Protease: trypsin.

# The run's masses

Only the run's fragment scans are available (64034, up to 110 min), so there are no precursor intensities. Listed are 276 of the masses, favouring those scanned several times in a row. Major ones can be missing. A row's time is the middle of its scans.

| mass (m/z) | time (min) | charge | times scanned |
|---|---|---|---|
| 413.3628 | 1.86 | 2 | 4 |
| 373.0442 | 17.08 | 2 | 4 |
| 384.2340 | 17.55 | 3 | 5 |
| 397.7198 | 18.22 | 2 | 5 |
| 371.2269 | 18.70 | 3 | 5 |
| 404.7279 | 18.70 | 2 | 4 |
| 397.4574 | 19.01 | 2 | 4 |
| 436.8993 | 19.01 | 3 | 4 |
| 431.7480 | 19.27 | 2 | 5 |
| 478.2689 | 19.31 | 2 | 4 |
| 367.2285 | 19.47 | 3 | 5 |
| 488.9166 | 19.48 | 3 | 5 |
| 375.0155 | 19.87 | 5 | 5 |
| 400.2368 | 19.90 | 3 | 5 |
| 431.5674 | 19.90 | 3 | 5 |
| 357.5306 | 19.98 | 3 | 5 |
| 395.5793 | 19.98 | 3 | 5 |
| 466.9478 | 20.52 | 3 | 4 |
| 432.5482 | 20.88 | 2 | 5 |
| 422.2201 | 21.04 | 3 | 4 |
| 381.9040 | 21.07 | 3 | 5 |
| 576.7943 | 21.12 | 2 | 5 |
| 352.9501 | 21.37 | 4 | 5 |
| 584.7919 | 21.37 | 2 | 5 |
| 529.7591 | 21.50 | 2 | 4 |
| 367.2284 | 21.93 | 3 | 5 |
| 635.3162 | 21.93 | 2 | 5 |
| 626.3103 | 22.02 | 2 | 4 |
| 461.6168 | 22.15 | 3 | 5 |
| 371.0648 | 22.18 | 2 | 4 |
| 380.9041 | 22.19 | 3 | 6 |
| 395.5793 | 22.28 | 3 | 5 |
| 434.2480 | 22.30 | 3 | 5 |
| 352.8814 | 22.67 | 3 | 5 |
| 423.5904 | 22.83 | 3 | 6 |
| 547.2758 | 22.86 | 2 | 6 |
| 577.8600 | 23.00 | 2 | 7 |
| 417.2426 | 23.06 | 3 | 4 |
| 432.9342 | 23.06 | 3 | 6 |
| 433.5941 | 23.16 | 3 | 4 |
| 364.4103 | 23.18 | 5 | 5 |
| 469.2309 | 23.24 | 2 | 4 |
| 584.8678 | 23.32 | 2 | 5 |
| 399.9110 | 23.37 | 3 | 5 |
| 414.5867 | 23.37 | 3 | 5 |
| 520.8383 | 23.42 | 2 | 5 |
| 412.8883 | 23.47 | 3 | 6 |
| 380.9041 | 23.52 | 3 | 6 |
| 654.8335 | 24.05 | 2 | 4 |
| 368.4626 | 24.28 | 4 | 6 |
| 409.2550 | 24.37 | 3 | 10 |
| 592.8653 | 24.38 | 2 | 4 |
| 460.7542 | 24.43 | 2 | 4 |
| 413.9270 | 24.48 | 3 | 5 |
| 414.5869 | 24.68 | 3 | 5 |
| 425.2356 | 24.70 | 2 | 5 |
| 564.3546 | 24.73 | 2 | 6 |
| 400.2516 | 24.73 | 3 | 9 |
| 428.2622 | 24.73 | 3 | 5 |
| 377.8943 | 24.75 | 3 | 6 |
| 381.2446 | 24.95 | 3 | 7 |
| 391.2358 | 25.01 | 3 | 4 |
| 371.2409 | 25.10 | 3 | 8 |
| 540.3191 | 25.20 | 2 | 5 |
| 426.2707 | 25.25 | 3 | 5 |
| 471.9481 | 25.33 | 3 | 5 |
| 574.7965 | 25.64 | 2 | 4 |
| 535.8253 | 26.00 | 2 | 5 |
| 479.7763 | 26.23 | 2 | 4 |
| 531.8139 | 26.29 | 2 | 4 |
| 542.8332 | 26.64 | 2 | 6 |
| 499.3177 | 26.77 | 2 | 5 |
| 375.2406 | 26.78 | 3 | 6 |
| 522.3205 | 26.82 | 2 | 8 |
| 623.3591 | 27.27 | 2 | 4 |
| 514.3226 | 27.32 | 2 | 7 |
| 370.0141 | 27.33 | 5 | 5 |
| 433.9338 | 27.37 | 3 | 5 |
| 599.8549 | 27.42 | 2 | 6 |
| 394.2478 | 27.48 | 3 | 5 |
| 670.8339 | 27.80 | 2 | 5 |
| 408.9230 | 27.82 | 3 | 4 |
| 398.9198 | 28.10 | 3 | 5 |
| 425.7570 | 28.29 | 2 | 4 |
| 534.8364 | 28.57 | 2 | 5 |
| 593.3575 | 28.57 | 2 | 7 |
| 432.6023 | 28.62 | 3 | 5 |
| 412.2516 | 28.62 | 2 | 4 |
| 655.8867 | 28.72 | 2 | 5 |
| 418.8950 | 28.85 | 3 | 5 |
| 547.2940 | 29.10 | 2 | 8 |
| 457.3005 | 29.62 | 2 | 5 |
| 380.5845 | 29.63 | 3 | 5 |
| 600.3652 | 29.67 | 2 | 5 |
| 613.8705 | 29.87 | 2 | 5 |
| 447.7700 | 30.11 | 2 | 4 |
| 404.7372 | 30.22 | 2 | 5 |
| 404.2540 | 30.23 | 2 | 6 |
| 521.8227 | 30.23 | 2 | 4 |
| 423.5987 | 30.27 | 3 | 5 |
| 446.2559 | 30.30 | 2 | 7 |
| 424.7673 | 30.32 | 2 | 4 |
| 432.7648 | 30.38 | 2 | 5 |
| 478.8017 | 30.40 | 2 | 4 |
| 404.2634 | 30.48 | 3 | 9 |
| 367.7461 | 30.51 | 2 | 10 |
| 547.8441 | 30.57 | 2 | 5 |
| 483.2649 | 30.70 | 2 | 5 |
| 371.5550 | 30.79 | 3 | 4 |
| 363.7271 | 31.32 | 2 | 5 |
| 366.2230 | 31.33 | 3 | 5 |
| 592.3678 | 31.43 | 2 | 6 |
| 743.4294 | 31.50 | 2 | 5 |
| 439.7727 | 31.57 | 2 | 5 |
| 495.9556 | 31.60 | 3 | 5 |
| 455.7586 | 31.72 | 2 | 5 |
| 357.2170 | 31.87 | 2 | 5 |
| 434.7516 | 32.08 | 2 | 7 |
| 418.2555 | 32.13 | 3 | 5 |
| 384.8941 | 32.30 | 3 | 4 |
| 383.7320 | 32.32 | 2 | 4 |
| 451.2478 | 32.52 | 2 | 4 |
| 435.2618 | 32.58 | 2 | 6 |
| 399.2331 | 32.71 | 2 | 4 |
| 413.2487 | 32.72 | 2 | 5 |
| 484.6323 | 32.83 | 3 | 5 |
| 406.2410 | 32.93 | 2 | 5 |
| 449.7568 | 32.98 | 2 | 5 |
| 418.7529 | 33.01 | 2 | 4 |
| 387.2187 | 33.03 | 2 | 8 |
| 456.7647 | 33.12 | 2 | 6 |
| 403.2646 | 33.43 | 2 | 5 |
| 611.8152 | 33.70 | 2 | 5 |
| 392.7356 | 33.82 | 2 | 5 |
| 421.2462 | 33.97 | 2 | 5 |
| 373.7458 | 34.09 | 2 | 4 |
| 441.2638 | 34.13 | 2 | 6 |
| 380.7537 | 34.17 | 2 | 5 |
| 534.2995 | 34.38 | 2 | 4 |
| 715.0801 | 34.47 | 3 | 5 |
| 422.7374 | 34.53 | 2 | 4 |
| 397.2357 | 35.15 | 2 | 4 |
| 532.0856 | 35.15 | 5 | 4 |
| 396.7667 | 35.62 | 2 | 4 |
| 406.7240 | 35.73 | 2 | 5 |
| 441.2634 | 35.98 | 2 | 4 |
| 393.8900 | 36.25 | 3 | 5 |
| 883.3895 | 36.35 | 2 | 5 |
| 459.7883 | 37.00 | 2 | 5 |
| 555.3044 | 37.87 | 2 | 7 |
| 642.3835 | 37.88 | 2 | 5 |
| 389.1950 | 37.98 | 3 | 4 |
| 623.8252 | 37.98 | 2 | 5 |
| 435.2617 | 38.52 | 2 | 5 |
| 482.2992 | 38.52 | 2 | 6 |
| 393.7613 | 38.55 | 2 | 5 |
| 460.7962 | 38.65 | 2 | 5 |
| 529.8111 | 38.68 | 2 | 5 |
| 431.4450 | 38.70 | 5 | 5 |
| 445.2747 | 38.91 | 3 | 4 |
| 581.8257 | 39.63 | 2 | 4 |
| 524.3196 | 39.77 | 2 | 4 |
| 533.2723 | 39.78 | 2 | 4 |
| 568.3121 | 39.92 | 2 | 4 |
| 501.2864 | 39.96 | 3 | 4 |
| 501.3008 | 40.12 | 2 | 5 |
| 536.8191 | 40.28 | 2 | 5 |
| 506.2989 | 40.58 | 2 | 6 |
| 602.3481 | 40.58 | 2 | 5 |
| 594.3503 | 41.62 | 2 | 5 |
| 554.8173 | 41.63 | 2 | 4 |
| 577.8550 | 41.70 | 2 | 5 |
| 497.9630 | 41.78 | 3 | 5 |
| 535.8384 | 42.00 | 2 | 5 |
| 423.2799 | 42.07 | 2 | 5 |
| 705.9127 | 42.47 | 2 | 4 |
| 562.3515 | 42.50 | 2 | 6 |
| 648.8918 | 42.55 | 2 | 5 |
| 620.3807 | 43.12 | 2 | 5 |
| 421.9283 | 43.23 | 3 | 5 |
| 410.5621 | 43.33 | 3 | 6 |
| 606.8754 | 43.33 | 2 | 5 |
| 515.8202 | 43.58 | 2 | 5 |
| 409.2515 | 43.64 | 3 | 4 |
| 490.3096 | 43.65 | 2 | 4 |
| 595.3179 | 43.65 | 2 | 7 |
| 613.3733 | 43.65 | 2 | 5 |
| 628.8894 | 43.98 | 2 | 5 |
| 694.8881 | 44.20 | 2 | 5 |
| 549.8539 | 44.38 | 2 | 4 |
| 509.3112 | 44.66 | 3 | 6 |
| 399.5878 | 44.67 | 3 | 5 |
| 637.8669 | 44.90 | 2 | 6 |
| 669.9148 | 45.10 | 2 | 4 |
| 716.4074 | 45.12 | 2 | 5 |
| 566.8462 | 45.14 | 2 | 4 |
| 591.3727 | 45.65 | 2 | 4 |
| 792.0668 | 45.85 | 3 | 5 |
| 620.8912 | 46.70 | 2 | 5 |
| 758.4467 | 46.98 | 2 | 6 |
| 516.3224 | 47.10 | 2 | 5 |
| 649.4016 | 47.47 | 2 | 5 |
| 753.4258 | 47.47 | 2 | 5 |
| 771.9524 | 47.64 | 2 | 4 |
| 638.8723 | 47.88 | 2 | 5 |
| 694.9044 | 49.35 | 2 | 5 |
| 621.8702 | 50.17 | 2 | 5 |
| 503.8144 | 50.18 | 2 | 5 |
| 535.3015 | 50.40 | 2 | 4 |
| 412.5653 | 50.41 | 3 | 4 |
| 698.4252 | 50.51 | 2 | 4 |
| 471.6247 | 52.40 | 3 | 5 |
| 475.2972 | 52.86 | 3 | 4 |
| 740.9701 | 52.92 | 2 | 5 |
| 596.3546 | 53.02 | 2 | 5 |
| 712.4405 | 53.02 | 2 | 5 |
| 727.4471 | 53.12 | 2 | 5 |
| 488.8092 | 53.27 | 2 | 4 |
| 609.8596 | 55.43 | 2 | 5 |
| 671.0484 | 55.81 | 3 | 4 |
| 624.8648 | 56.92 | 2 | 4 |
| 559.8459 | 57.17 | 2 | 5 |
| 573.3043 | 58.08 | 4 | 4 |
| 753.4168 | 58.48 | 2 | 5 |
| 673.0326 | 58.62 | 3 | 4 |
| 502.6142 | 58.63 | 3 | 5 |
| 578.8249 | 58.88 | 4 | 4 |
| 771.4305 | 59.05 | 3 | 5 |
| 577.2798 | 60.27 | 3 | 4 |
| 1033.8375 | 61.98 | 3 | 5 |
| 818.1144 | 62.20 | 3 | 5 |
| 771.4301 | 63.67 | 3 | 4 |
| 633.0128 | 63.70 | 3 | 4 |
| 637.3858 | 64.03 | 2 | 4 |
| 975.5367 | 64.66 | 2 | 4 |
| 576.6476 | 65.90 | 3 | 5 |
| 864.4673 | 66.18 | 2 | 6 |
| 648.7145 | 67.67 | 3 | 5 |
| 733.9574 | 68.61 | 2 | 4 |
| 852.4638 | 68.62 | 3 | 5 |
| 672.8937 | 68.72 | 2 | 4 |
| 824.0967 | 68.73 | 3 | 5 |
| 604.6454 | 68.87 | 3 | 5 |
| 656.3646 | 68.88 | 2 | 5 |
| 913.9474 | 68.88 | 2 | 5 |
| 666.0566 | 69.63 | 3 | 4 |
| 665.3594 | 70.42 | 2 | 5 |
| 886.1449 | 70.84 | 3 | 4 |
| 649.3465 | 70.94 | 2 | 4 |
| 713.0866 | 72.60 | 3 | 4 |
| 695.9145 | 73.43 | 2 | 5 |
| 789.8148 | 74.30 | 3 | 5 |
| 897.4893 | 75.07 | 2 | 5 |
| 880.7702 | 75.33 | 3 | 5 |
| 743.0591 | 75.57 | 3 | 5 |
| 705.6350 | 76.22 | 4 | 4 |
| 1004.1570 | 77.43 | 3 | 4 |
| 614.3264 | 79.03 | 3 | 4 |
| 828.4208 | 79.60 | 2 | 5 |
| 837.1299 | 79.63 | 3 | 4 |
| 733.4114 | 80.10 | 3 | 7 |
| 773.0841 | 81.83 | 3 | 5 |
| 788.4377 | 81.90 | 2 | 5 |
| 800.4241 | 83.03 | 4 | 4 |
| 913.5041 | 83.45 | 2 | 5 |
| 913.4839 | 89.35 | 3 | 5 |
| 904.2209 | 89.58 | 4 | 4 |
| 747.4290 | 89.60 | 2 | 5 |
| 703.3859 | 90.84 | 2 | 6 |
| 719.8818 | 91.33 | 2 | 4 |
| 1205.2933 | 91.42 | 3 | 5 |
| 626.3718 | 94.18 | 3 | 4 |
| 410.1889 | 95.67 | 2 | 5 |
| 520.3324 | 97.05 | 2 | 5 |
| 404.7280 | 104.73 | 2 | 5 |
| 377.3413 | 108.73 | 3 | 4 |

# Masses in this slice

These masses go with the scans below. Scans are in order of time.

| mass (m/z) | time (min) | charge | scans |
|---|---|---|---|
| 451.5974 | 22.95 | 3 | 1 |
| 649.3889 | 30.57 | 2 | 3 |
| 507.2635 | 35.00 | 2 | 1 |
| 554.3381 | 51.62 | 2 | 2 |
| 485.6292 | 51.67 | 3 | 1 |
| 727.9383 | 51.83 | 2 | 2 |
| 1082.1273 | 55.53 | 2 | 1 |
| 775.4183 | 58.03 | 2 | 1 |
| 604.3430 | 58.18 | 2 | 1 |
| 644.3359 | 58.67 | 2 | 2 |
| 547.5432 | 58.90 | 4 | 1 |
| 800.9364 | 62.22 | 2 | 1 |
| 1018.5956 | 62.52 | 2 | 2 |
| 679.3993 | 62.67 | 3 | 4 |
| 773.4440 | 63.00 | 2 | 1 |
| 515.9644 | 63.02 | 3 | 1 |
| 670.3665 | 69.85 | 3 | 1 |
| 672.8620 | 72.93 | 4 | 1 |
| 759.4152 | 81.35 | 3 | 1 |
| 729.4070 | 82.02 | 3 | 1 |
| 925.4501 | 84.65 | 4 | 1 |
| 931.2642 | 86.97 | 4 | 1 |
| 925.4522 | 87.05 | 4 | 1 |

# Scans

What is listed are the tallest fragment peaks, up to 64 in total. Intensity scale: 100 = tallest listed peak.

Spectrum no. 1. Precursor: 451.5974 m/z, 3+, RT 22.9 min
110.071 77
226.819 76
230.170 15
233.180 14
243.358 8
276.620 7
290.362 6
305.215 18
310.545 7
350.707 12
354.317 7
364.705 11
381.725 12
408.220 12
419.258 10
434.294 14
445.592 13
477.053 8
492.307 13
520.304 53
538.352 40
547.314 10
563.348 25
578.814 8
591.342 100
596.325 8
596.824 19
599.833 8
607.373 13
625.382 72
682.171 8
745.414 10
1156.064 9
Best candidate: [+304.2071]-GGTAHSSK[+304.2071]
Match probability: 0.99
Marked peaks: 538.352 -> y2, 625.382 -> y3, 381.725 -> y4 2+, 419.258 -> b2, 520.304 -> b3, 591.342 -> b4, 364.705 -> b5 2+, 408.220 -> b6 2+, 434.294 -> y1-NH3, 607.373 -> y3-H2O, 745.414 -> y4-NH3, 492.307 -> a3, 563.348 -> a4, 445.592 -> p-H2O 3+, 110.071 -> immonium H, 305.215 -> cleaved tag

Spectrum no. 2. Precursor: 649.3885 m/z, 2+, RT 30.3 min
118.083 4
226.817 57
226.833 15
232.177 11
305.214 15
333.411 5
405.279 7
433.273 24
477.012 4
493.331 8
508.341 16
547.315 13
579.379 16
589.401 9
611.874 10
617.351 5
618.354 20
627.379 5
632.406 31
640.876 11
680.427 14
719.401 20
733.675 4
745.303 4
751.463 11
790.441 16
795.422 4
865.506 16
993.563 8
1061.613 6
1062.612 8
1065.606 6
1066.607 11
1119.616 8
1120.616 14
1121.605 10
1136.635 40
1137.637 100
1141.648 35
Best candidate: [+304.2071]-QNATAK[+304.2071]G
Match probability: 0.99
Marked peaks: 508.341 -> y2, 579.379 -> y3, 680.427 -> y4, 751.463 -> y5, 865.506 -> y6, 433.273 -> b1, 547.315 -> b2, 618.354 -> b3, 719.401 -> b4, 790.441 -> b5, 611.874 -> b6 2+, 405.279 -> a1, 640.876 -> p-NH3 2+, 305.214 -> cleaved tag

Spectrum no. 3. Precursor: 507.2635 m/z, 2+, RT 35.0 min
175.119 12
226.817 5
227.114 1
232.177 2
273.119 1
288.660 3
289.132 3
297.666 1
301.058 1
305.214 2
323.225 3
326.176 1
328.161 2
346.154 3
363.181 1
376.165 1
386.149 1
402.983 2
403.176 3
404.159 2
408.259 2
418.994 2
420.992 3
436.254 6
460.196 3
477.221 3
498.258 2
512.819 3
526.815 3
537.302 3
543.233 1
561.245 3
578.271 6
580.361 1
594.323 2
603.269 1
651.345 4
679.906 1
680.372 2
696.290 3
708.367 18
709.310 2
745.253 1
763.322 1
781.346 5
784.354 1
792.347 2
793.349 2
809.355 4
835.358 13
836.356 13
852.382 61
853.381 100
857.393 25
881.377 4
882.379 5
Best candidate: [+304.2071]-MTGGGMR
Match probability: 0.99
Marked peaks: 175.119 -> y1, 363.181 -> y3, 477.221 -> y5, 578.271 -> y6, 436.254 -> b1, 537.302 -> b2, 594.323 -> b3, 651.345 -> b4, 708.367 -> b5, 289.132 -> y2-NH3, 346.154 -> y3-NH3, 403.176 -> y4-NH3, 460.196 -> y5-NH3, 561.245 -> y6-NH3, 408.259 -> a1, 680.372 -> a5, 498.258 -> p-H2O 2+, 273.119 -> int TGGG, 305.214 -> cleaved tag

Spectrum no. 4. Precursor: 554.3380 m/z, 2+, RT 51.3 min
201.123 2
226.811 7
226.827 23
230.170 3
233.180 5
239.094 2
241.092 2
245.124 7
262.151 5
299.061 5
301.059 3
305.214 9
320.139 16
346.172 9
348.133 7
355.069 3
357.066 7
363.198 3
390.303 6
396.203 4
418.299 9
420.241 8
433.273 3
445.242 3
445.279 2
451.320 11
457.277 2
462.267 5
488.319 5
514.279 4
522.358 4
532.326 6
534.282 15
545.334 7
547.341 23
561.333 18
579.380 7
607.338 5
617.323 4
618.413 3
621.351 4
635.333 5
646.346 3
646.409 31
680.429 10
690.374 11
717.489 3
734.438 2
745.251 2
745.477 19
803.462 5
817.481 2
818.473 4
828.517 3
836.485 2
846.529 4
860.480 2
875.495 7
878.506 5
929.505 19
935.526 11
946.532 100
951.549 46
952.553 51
Best candidate: [+304.2071]-IEVVTSR
Match probability: 0.99
Marked peaks: 262.151 -> y2, 363.198 -> y3, 462.267 -> y4, 561.333 -> y5, 690.374 -> y6, 418.299 -> b1, 547.341 -> b2, 646.409 -> b3, 745.477 -> b4, 846.529 -> b5, 245.124 -> y2-NH3, 346.172 -> y3-NH3, 445.242 -> y4-NH3, 828.517 -> b5-H2O, 390.303 -> a1, 618.413 -> a3, 545.334 -> p-H2O 2+, 305.214 -> cleaved tag

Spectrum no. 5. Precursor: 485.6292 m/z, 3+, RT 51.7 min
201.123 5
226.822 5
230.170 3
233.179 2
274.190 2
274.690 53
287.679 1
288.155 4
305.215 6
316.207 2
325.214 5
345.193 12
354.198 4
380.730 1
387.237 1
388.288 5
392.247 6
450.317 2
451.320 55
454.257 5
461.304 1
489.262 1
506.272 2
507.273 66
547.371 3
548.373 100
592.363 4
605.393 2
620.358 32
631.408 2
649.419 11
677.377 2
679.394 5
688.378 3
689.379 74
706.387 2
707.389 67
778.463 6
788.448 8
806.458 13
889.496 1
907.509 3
Best candidate: [+304.2071]-SDISVTPK[+304.2071]
Match probability: 0.99
Marked peaks: 451.320 -> y1, 548.373 -> y2, 274.690 -> y2 2+, 649.419 -> y3, 325.214 -> y3 2+, 392.247 -> b1, 507.273 -> b2, 620.358 -> b3, 707.389 -> b4, 806.458 -> b5, 907.509 -> b6, 631.408 -> y3-H2O, 316.207 -> y3-H2O 2+, 489.262 -> b2-H2O, 689.379 -> b4-H2O, 788.448 -> b5-H2O, 889.496 -> b6-H2O, 592.363 -> a3, 679.394 -> a4, 778.463 -> a5, 201.123 -> int IS, 288.155 -> int SVT, 305.215 -> cleaved tag

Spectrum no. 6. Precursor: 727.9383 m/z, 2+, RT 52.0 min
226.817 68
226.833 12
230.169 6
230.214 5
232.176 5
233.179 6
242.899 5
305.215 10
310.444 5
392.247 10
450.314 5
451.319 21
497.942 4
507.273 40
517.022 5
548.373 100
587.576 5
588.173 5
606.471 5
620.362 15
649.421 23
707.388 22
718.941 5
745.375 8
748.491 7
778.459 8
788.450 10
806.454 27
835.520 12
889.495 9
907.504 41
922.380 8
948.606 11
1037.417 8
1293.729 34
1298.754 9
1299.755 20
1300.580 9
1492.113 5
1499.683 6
Same neutral mass as scan 5, at another charge and at about the same time. Recurring here: that scan's b2, b3, b4, b5, b6, y1, y2 and y3.
Best candidate: [+304.2071]-SDISVTPK[+304.2071]
Match probability: 0.99
Marked peaks: 451.319 -> y1, 548.373 -> y2, 649.421 -> y3, 748.491 -> y4, 835.520 -> y5, 948.606 -> y6, 392.247 -> b1, 507.273 -> b2, 620.362 -> b3, 707.388 -> b4, 806.454 -> b5, 907.504 -> b6, 788.450 -> b5-H2O, 889.495 -> b6-H2O, 778.459 -> a5, 718.941 -> p-H2O 2+, 305.215 -> cleaved tag

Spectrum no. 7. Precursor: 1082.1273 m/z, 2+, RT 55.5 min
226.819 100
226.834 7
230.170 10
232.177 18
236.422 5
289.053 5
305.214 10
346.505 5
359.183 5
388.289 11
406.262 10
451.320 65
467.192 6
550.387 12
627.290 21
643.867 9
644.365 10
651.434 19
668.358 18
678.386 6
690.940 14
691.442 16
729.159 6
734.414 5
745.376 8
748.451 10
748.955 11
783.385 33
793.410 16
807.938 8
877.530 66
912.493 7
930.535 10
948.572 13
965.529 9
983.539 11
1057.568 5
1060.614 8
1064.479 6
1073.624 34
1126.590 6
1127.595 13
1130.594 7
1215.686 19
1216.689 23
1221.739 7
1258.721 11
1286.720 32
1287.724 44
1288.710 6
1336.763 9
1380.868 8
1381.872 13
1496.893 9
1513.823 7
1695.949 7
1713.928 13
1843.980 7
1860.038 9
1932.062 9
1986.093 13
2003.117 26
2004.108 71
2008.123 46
Best candidate: [+304.2071]-TFDDK[+304.2071]APETVK[+304.2071]
Match probability: 0.99
Marked peaks: 451.320 -> y1, 550.387 -> y2, 651.434 -> y3, 877.530 -> y5, 948.572 -> y6, 1380.868 -> y7, 690.940 -> y7 2+, 748.451 -> y8 2+, 406.262 -> b1, 668.358 -> b3, 783.385 -> b4, 1215.686 -> b5, 1286.720 -> b6, 643.867 -> b6 2+, 1258.721 -> a6, 1073.624 -> p-NH3 2+, 305.214 -> cleaved tag, 644.365 -> b6 2+ iso1, 691.442 -> y7 2+ iso1, 748.955 -> y8 2+ iso1, 1216.689 -> b5 iso1, 1287.724 -> b6 iso1

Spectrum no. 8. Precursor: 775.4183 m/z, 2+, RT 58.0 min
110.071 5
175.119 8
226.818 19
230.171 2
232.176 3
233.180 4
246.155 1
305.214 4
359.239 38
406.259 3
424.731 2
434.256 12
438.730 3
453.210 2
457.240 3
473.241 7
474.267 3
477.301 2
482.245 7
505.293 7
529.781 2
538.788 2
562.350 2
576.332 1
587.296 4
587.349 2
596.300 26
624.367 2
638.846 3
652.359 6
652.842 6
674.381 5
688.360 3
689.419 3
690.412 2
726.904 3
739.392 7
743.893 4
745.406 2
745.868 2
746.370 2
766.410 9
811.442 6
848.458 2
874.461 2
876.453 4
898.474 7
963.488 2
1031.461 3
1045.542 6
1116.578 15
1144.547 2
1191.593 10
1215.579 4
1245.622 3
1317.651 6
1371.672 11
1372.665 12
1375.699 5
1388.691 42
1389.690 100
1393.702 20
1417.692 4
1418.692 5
Best candidate: [+304.2071]-EAFSHSLDLAR
Match probability: 0.99
Marked peaks: 175.119 -> y1, 246.155 -> y2, 359.239 -> y3, 474.267 -> y4, 587.349 -> y5, 674.381 -> y6, 811.442 -> y7, 898.474 -> y8, 1045.542 -> y9, 1116.578 -> y10, 434.256 -> b1, 505.293 -> b2, 652.359 -> b3, 739.392 -> b4, 876.453 -> b5, 438.730 -> b5 2+, 963.488 -> b6, 482.245 -> b6 2+, 538.788 -> b7 2+, 1191.593 -> b8, 596.300 -> b8 2+, 652.842 -> b9 2+, 688.360 -> b10 2+, 457.240 -> y4-NH3, 473.241 -> b6-H2O 2+, 529.781 -> b7-H2O 2+, 587.296 -> b8-H2O 2+, 406.259 -> a1, 477.301 -> a2, 624.367 -> a3, 848.458 -> a5, 766.410 -> p-H2O 2+, 453.210 -> int HSLD, 110.071 -> immonium H, 305.214 -> cleaved tag

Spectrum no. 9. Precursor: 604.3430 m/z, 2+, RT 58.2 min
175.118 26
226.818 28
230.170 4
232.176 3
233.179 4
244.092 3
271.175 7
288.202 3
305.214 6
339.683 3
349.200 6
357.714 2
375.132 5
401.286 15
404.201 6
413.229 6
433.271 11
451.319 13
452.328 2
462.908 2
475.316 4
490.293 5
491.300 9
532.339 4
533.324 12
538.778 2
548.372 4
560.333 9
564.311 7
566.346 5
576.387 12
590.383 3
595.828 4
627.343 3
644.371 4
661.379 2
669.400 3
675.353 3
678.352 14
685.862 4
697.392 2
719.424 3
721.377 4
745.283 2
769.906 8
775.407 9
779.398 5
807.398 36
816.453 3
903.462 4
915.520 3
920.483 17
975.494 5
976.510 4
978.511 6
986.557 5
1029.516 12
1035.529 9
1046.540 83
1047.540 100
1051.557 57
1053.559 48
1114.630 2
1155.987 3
Best candidate: [+304.2071]-QMNELLR
Match probability: 0.99
Marked peaks: 175.118 -> y1, 288.202 -> y2, 401.286 -> y3, 644.371 -> y5, 775.407 -> y6, 433.271 -> b1, 564.311 -> b2, 678.352 -> b3, 807.398 -> b4, 920.483 -> b5, 271.175 -> y2-NH3, 627.343 -> y5-NH3, 779.398 -> a4, 595.828 -> p-NH3 2+, 375.132 -> int MNE, 305.214 -> cleaved tag

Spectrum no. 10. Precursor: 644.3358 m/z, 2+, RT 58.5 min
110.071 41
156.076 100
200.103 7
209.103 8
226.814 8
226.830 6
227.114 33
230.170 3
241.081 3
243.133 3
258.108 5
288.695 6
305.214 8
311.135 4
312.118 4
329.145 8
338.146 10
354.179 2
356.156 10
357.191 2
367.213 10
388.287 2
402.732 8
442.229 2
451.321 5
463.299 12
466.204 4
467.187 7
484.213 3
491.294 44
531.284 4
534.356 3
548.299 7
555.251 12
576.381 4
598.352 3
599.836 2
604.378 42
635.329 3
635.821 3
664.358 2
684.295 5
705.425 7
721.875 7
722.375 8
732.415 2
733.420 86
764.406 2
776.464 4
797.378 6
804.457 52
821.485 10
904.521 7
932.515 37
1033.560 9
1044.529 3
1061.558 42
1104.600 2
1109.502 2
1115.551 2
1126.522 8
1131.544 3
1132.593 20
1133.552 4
Best candidate: [+304.2071]-WLEAQEAH
Match probability: 0.99
Marked peaks: 156.076 -> y1, 227.114 -> y2, 356.156 -> y3, 484.213 -> y4, 555.251 -> y5, 684.295 -> y6, 797.378 -> y7, 491.294 -> b1, 604.378 -> b2, 733.420 -> b3, 804.457 -> b4, 932.515 -> b5, 1061.558 -> b6, 1132.593 -> b7, 209.103 -> y2-H2O, 338.146 -> y3-H2O, 466.204 -> y4-H2O, 467.187 -> y4-NH3, 1044.529 -> b6-NH3, 463.299 -> a1, 576.381 -> a2, 705.425 -> a3, 776.464 -> a4, 904.521 -> a5, 1033.560 -> a6, 1104.600 -> a7, 635.329 -> p-H2O 2+, 635.821 -> p-NH3 2+, 200.103 -> int AQ, 243.133 -> int LE, 258.108 -> int QE, 311.135 -> int EAQ-H2O, 329.145 -> int EAQ, 442.229 -> int LEAQ, 110.071 -> immonium H, 305.214 -> cleaved tag

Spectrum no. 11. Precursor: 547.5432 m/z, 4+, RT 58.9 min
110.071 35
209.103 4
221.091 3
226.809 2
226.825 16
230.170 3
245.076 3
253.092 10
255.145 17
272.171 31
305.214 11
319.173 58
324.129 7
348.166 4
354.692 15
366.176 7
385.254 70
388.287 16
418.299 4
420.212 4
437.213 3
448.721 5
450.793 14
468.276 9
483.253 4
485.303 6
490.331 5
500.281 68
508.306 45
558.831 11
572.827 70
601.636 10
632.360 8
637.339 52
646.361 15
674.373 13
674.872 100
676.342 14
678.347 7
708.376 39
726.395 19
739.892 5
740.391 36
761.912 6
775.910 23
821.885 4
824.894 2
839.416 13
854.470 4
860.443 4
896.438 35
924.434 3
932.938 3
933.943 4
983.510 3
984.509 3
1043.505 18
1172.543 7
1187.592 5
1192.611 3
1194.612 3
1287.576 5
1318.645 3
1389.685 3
Best candidate: [+304.2071]-YK[+304.2071]DEFGMAHDIPR
Match probability: 0.99
Marked peaks: 272.171 -> y2, 385.254 -> y3, 500.281 -> y4, 637.339 -> y5, 319.173 -> y5 2+, 708.376 -> y6, 354.692 -> y6 2+, 839.416 -> y7, 420.212 -> y7 2+, 896.438 -> y8, 448.721 -> y8 2+, 1043.505 -> y9, 1172.543 -> y10, 1287.576 -> y11, 860.443 -> y12 2+, 468.276 -> b1, 450.793 -> b2 2+, 508.306 -> b3 2+, 572.827 -> b4 2+, 646.361 -> b5 2+, 674.872 -> b6 2+, 740.391 -> b7 2+, 775.910 -> b8 2+, 601.636 -> b10 3+, 255.145 -> y2-NH3, 483.253 -> y4-NH3, 209.103 -> int AH, 245.076 -> int DE, 253.092 -> int HD, 324.129 -> int AHD, 366.176 -> int HDI, 437.213 -> int AHDI, 110.071 -> immonium H, 305.214 -> cleaved tag

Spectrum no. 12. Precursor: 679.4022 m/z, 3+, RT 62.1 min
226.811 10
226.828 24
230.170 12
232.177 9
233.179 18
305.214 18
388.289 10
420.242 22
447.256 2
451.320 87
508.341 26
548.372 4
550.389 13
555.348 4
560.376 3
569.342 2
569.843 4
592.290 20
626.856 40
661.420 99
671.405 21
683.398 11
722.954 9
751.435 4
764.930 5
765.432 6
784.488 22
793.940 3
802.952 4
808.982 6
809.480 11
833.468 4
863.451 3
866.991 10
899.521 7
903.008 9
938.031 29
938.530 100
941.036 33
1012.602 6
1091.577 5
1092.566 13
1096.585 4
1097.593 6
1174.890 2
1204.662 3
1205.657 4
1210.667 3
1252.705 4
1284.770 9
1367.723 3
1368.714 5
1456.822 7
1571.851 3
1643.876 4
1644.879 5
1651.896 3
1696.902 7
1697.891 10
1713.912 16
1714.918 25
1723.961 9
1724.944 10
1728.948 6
Best candidate: [+304.2071]-DGN[+0.9840]K[+304.2071]LDLYGK[+304.2071]
Match probability: 0.98
Marked peaks: 451.320 -> y1, 508.341 -> y2, 671.405 -> y3, 784.488 -> y4, 899.521 -> y5, 1012.602 -> y6, 722.954 -> y7 2+, 808.982 -> y9 2+, 420.242 -> b1, 592.290 -> b3, 569.342 -> b5 2+, 1252.705 -> b6, 626.856 -> b6 2+, 683.398 -> b7 2+, 764.930 -> b8 2+, 661.420 -> int N[+0.9840]K[+304.2071]L, 305.214 -> cleaved tag, 765.432 -> b8 2+ iso1, 809.480 -> y9 2+ iso1

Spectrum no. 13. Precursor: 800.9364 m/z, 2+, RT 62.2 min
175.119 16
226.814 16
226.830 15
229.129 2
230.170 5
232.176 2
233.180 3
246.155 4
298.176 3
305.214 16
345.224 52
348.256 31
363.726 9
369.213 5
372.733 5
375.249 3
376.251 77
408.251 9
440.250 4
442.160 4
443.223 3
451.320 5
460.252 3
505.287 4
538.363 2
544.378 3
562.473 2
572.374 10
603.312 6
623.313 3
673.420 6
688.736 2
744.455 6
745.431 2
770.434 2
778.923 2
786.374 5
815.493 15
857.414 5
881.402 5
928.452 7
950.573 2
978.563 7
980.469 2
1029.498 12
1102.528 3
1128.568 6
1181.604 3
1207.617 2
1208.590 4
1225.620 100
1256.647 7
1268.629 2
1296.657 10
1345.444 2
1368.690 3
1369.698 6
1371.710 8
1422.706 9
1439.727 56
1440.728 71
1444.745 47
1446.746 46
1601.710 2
Best candidate: [+304.2071]-APVTAAYYDVAR
Match probability: 0.99
Marked peaks: 175.119 -> y1, 246.155 -> y2, 345.224 -> y3, 460.252 -> y4, 623.313 -> y5, 786.374 -> y6, 857.414 -> y7, 928.452 -> y8, 1029.498 -> y9, 1128.568 -> y10, 1225.620 -> y11, 376.251 -> b1, 572.374 -> b3, 673.420 -> b4, 744.455 -> b5, 815.493 -> b6, 978.563 -> b7, 1256.647 -> b9, 229.129 -> y2-NH3, 443.223 -> y4-NH3, 1207.617 -> y11-H2O, 1208.590 -> y11-NH3, 348.256 -> a1, 544.378 -> a3, 298.176 -> int PVT, 369.213 -> int PVTA, 440.250 -> int PVTAA, 442.160 -> int YYD, 603.312 -> int PVTAAY, 305.214 -> cleaved tag

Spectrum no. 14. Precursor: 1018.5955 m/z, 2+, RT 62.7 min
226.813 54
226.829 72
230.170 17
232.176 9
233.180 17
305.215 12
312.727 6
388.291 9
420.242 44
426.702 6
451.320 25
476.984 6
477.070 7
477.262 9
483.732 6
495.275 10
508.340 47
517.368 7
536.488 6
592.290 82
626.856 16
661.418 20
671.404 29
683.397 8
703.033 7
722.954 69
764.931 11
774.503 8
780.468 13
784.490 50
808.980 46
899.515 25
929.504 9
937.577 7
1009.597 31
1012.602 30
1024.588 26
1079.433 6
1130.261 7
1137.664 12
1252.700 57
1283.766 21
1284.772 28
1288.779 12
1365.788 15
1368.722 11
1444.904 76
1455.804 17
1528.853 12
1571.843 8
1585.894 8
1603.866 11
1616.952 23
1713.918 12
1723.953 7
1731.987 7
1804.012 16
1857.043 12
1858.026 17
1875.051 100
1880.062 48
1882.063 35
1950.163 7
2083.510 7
Same neutral mass as scan 12, in a different charge state. The peaks in common include that scan's y1, y2, y3, y4, y5, y6, y7 2+ and y9 2+.
Best candidate: [+304.2071]-DGN[+0.9840]K[+304.2071]LDLYGK[+304.2071]
Match probability: 0.99
Marked peaks: 451.320 -> y1, 508.340 -> y2, 671.404 -> y3, 784.490 -> y4, 899.515 -> y5, 1012.602 -> y6, 1444.904 -> y7, 722.954 -> y7 2+, 780.468 -> y8 2+, 1616.952 -> y9, 808.980 -> y9 2+, 420.242 -> b1, 477.262 -> b2, 592.290 -> b3, 1024.588 -> b4, 1252.700 -> b6, 626.856 -> b6 2+, 1365.788 -> b7, 683.397 -> b7 2+, 1528.853 -> b8, 764.931 -> b8 2+, 1009.597 -> p-H2O 2+, 661.418 -> int N[+0.9840]K[+304.2071]L, 774.503 -> int K[+304.2071]LDL, 305.215 -> cleaved tag

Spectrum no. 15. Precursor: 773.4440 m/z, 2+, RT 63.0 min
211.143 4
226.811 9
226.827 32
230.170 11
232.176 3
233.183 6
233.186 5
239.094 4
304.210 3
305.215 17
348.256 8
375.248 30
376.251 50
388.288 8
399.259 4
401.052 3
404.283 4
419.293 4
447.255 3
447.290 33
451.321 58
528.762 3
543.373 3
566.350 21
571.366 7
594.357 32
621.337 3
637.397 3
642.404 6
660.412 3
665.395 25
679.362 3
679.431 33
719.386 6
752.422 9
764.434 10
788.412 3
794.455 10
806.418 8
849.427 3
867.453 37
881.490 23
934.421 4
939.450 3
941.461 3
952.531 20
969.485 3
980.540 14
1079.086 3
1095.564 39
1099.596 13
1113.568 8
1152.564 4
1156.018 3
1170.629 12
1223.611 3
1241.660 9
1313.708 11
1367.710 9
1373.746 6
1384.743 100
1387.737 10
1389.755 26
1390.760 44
Best candidate: [+304.2071]-AAFASDLDK[+304.2071]
Match probability: 0.99
Marked peaks: 451.321 -> y1, 566.350 -> y2, 679.431 -> y3, 794.455 -> y4, 881.490 -> y5, 952.531 -> y6, 1099.596 -> y7, 1170.629 -> y8, 376.251 -> b1, 447.290 -> b2, 594.357 -> b3, 665.395 -> b4, 752.422 -> b5, 867.453 -> b6, 980.540 -> b7, 1095.564 -> b8, 348.256 -> a1, 419.293 -> a2, 637.397 -> a4, 764.434 -> p-H2O 2+, 305.215 -> cleaved tag

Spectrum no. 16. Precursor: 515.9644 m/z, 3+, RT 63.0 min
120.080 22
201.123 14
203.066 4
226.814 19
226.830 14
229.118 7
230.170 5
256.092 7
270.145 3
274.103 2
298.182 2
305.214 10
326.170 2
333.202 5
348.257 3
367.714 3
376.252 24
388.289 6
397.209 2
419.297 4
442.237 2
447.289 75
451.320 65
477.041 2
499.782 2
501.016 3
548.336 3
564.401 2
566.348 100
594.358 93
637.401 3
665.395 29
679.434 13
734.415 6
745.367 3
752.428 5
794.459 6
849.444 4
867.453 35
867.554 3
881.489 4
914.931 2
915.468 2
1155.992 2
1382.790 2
The same neutral mass as scan 15, in a different charge state and at about the same time. Recurring here: that scan's b4, b5, b6, y1, y2, y3, y4 and y5.
Best candidate: [+304.2071]-AAFASDLDK[+304.2071]
Match probability: 0.99
Marked peaks: 451.320 -> y1, 566.348 -> y2, 679.434 -> y3, 794.459 -> y4, 881.489 -> y5, 376.252 -> b1, 447.289 -> b2, 594.358 -> b3, 665.395 -> b4, 752.428 -> b5, 867.453 -> b6, 548.336 -> y2-H2O, 734.415 -> b5-H2O, 849.444 -> b6-H2O, 348.257 -> a1, 419.297 -> a2, 637.401 -> a4, 201.123 -> int DL-CO, 203.066 -> int SD, 229.118 -> int DL, 256.092 -> int ASD-H2O, 274.103 -> int ASD, 120.080 -> immonium F, 305.214 -> cleaved tag

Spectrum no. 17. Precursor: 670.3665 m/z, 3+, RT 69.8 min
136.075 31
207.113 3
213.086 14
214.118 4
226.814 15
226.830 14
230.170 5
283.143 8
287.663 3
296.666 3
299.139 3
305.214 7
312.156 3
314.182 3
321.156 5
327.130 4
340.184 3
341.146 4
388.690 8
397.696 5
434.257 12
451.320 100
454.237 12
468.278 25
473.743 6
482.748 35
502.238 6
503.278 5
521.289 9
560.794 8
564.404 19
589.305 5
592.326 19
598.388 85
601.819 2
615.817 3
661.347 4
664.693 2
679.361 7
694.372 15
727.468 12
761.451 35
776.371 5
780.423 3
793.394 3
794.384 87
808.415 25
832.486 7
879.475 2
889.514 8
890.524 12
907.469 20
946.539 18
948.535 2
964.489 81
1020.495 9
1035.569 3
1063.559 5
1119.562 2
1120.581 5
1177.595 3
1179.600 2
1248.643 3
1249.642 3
Best candidate: [+304.2071]-ESASDLGVGGAYFK[+304.2071]
Match probability: 0.99
Marked peaks: 451.320 -> y1, 598.388 -> y2, 761.451 -> y3, 832.486 -> y4, 889.514 -> y5, 946.539 -> y6, 434.257 -> b1, 521.289 -> b2, 592.326 -> b3, 679.361 -> b4, 794.384 -> b5, 907.469 -> b6, 964.489 -> b7, 1063.559 -> b8, 1120.581 -> b9, 1177.595 -> b10, 1248.643 -> b11, 503.278 -> b2-H2O, 661.347 -> b4-H2O, 776.371 -> b5-H2O, 879.475 -> a6, 1035.569 -> a8, 664.693 -> p-NH3 3+, 214.118 -> int GVG, 136.075 -> immonium Y, 305.214 -> cleaved tag, 1249.642 -> b11 iso1

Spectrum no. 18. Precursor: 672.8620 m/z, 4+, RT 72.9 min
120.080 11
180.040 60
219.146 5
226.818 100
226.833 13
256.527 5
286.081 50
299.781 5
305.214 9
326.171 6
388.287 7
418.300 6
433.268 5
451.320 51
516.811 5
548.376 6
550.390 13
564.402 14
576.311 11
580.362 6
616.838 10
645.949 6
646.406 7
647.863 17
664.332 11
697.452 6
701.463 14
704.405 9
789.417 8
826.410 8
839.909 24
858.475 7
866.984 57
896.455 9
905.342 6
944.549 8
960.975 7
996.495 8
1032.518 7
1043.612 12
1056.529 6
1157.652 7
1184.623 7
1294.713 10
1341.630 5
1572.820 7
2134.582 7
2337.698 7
Best candidate: [+304.2071]-QWEASANRDTSQIEAFVK[+304.2071]
Match probability: 0.90
Marked peaks: 451.320 -> y1, 550.390 -> y2, 697.452 -> y3, 433.268 -> b1, 839.909 -> b12 2+, 896.455 -> b13 2+, 960.975 -> b14 2+, 996.495 -> b15 2+, 120.080 -> immonium F, 305.214 -> cleaved tag

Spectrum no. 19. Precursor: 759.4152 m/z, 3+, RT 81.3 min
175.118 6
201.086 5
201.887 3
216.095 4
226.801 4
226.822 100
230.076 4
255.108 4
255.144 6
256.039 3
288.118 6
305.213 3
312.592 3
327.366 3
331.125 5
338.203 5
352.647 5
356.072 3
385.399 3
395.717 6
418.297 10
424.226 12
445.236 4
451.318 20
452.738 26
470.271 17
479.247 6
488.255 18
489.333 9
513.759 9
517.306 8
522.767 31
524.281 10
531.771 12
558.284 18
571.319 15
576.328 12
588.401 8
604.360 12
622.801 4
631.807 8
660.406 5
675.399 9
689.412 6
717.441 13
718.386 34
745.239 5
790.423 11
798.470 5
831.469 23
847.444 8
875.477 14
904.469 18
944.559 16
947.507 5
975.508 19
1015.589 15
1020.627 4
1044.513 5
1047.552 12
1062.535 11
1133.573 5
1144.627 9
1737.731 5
Best candidate: [+304.2071]-LADAHYDEFVFRGK[+304.2071]
Match probability: 0.80
Marked peaks: 451.318 -> y1, 418.297 -> b1, 489.333 -> b2, 604.360 -> b3, 675.399 -> b4, 305.213 -> cleaved tag
Likely interfering peptide: [+304.2071]-DGVIADFEVTQSM[+15.9949]LK[+304.2071] [z=3] - 576.328 -> b3, 689.412 -> b4, 798.470 -> y4, 875.477 -> b6

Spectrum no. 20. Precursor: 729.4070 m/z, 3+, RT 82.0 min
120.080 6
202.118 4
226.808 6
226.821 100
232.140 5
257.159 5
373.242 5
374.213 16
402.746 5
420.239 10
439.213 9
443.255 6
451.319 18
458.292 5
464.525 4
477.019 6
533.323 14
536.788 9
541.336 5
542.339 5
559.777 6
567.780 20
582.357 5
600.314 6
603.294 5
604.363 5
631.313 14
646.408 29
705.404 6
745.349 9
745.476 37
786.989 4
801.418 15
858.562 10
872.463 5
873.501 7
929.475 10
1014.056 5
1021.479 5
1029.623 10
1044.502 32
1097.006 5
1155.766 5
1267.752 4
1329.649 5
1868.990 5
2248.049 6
Best candidate: [+304.2071]-DLIVIGGGIN[+0.9840]GAGIAADAAGR
Match probability: 0.90
Marked peaks: 232.140 -> y2, 374.213 -> y4, 631.313 -> y7, 801.418 -> y9, 872.463 -> y10, 929.475 -> y11, 1044.502 -> y12, 420.239 -> b1, 533.323 -> b2, 646.408 -> b3, 745.476 -> b4, 858.562 -> b5, 1029.623 -> b8

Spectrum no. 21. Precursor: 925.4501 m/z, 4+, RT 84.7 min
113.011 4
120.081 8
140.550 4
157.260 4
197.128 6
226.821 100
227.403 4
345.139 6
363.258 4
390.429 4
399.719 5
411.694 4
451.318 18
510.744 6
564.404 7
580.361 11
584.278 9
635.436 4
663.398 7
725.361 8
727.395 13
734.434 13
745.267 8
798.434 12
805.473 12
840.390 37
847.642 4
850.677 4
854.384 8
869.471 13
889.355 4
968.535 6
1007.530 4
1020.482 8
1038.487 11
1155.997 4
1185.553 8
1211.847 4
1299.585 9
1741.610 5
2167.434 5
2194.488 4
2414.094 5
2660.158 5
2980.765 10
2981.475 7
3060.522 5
Best candidate: [+304.2071]-MGTMDPTFNPVITDDSAAFSEQAVAAM[+15.9949]EK[+304.2071]
Match probability: 0.90
Marked peaks: 451.318 -> y1, 580.361 -> y2, 727.395 -> y3, 798.434 -> y4, 399.719 -> y4 2+, 869.471 -> y5, 968.535 -> y6, 725.361 -> b4, 840.390 -> b5, 1038.487 -> b7, 1185.553 -> b8, 663.398 -> y3-CH4SO, 734.434 -> y4-CH4SO, 805.473 -> y5-CH4SO, 1020.482 -> b7-H2O, 345.139 -> int SEQ, 120.081 -> immonium F

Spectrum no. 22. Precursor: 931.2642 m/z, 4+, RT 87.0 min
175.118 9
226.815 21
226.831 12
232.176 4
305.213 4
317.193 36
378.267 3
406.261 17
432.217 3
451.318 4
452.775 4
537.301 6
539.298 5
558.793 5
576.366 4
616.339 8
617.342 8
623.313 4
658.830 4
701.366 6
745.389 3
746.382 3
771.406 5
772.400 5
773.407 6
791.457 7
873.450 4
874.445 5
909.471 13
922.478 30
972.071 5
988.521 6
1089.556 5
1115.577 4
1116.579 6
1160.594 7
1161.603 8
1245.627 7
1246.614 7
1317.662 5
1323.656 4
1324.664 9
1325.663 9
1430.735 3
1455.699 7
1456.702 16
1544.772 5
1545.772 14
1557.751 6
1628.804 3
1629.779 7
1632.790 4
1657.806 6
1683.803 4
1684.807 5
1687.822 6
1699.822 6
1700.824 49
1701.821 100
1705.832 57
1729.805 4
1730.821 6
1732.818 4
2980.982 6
Best candidate: [+304.2071]-VTASQLEDADAFQVISDINK[+304.2071]TDSTLK[+304.2071]
Match probability: 0.60
Marked peaks: 451.318 -> y1, 972.071 -> y12 2+, 576.366 -> b3, 791.457 -> b5, 1317.662 -> b10-NH3, 305.213 -> cleaved tag

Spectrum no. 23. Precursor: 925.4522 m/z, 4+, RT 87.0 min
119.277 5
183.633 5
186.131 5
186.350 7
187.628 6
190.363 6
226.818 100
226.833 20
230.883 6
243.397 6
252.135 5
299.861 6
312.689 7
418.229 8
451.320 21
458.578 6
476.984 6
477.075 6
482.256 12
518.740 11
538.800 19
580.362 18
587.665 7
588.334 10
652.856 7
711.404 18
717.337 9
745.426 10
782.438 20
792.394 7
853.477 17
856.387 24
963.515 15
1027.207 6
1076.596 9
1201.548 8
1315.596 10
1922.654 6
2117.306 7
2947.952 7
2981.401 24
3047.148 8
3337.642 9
Best candidate: [+304.2071]-M[+15.9949]GTMDPTFNPVITDDSAAFSEQAVAAMEK[+304.2071]
Match probability: 0.50
Also possible: [+304.2071]-MGTM[+15.9949]DPTFNPVITDDSAAFSEQAVAAMEK[+304.2071] (prob. 0.40)
Marked peaks under the best match: 451.320 -> y1, 580.362 -> y2, 711.404 -> y3, 782.438 -> y4, 853.477 -> y5, 856.387 -> b5, 1201.548 -> b8, 1315.596 -> b9

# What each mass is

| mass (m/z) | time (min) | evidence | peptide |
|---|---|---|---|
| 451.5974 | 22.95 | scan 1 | [+304.2071]-GGTAHSSK[+304.2071] |
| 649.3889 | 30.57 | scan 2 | [+304.2071]-QNATAK[+304.2071]G |
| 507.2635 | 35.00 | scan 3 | [+304.2071]-MTGGGMR |
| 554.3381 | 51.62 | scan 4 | [+304.2071]-IEVVTSR |
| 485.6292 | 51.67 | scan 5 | [+304.2071]-SDISVTPK[+304.2071] |
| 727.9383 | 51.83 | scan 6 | [+304.2071]-SDISVTPK[+304.2071] |
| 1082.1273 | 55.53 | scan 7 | [+304.2071]-TFDDK[+304.2071]APETVK[+304.2071] |
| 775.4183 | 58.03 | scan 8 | [+304.2071]-EAFSHSLDLAR |
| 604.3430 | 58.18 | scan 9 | [+304.2071]-QMNELLR |
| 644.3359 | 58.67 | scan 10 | [+304.2071]-WLEAQEAH |
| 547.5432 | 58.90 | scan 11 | [+304.2071]-YK[+304.2071]DEFGMAHDIPR |
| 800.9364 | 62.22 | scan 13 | [+304.2071]-APVTAAYYDVAR |
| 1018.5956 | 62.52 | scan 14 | [+304.2071]-DGN[+0.9840]K[+304.2071]LDLYGK[+304.2071] |
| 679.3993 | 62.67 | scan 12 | [+304.2071]-DGN[+0.9840]K[+304.2071]LDLYGK[+304.2071] |
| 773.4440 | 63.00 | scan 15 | [+304.2071]-AAFASDLDK[+304.2071] |
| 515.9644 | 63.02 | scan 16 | [+304.2071]-AAFASDLDK[+304.2071] |
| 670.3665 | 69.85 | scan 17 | [+304.2071]-ESASDLGVGGAYFK[+304.2071] |
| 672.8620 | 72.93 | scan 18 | [+304.2071]-QWEASANRDTSQIEAFVK[+304.2071] |
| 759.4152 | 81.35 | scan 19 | [+304.2071]-LADAHYDEFVFRGK[+304.2071] (uncertain) |
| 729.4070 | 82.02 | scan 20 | [+304.2071]-DLIVIGGGIN[+0.9840]GAGIAADAAGR |
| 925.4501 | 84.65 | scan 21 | [+304.2071]-MGTMDPTFNPVITDDSAAFSEQAVAAM[+15.9949]EK[+304.2071] |
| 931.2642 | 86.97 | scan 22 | [+304.2071]-VTASQLEDADAFQVISDINK[+304.2071]TDSTLK[+304.2071] (uncertain) |
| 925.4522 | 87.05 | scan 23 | [+304.2071]-M[+15.9949]GTMDPTFNPVITDDSAAFSEQAVAAMEK[+304.2071] (site uncertain) |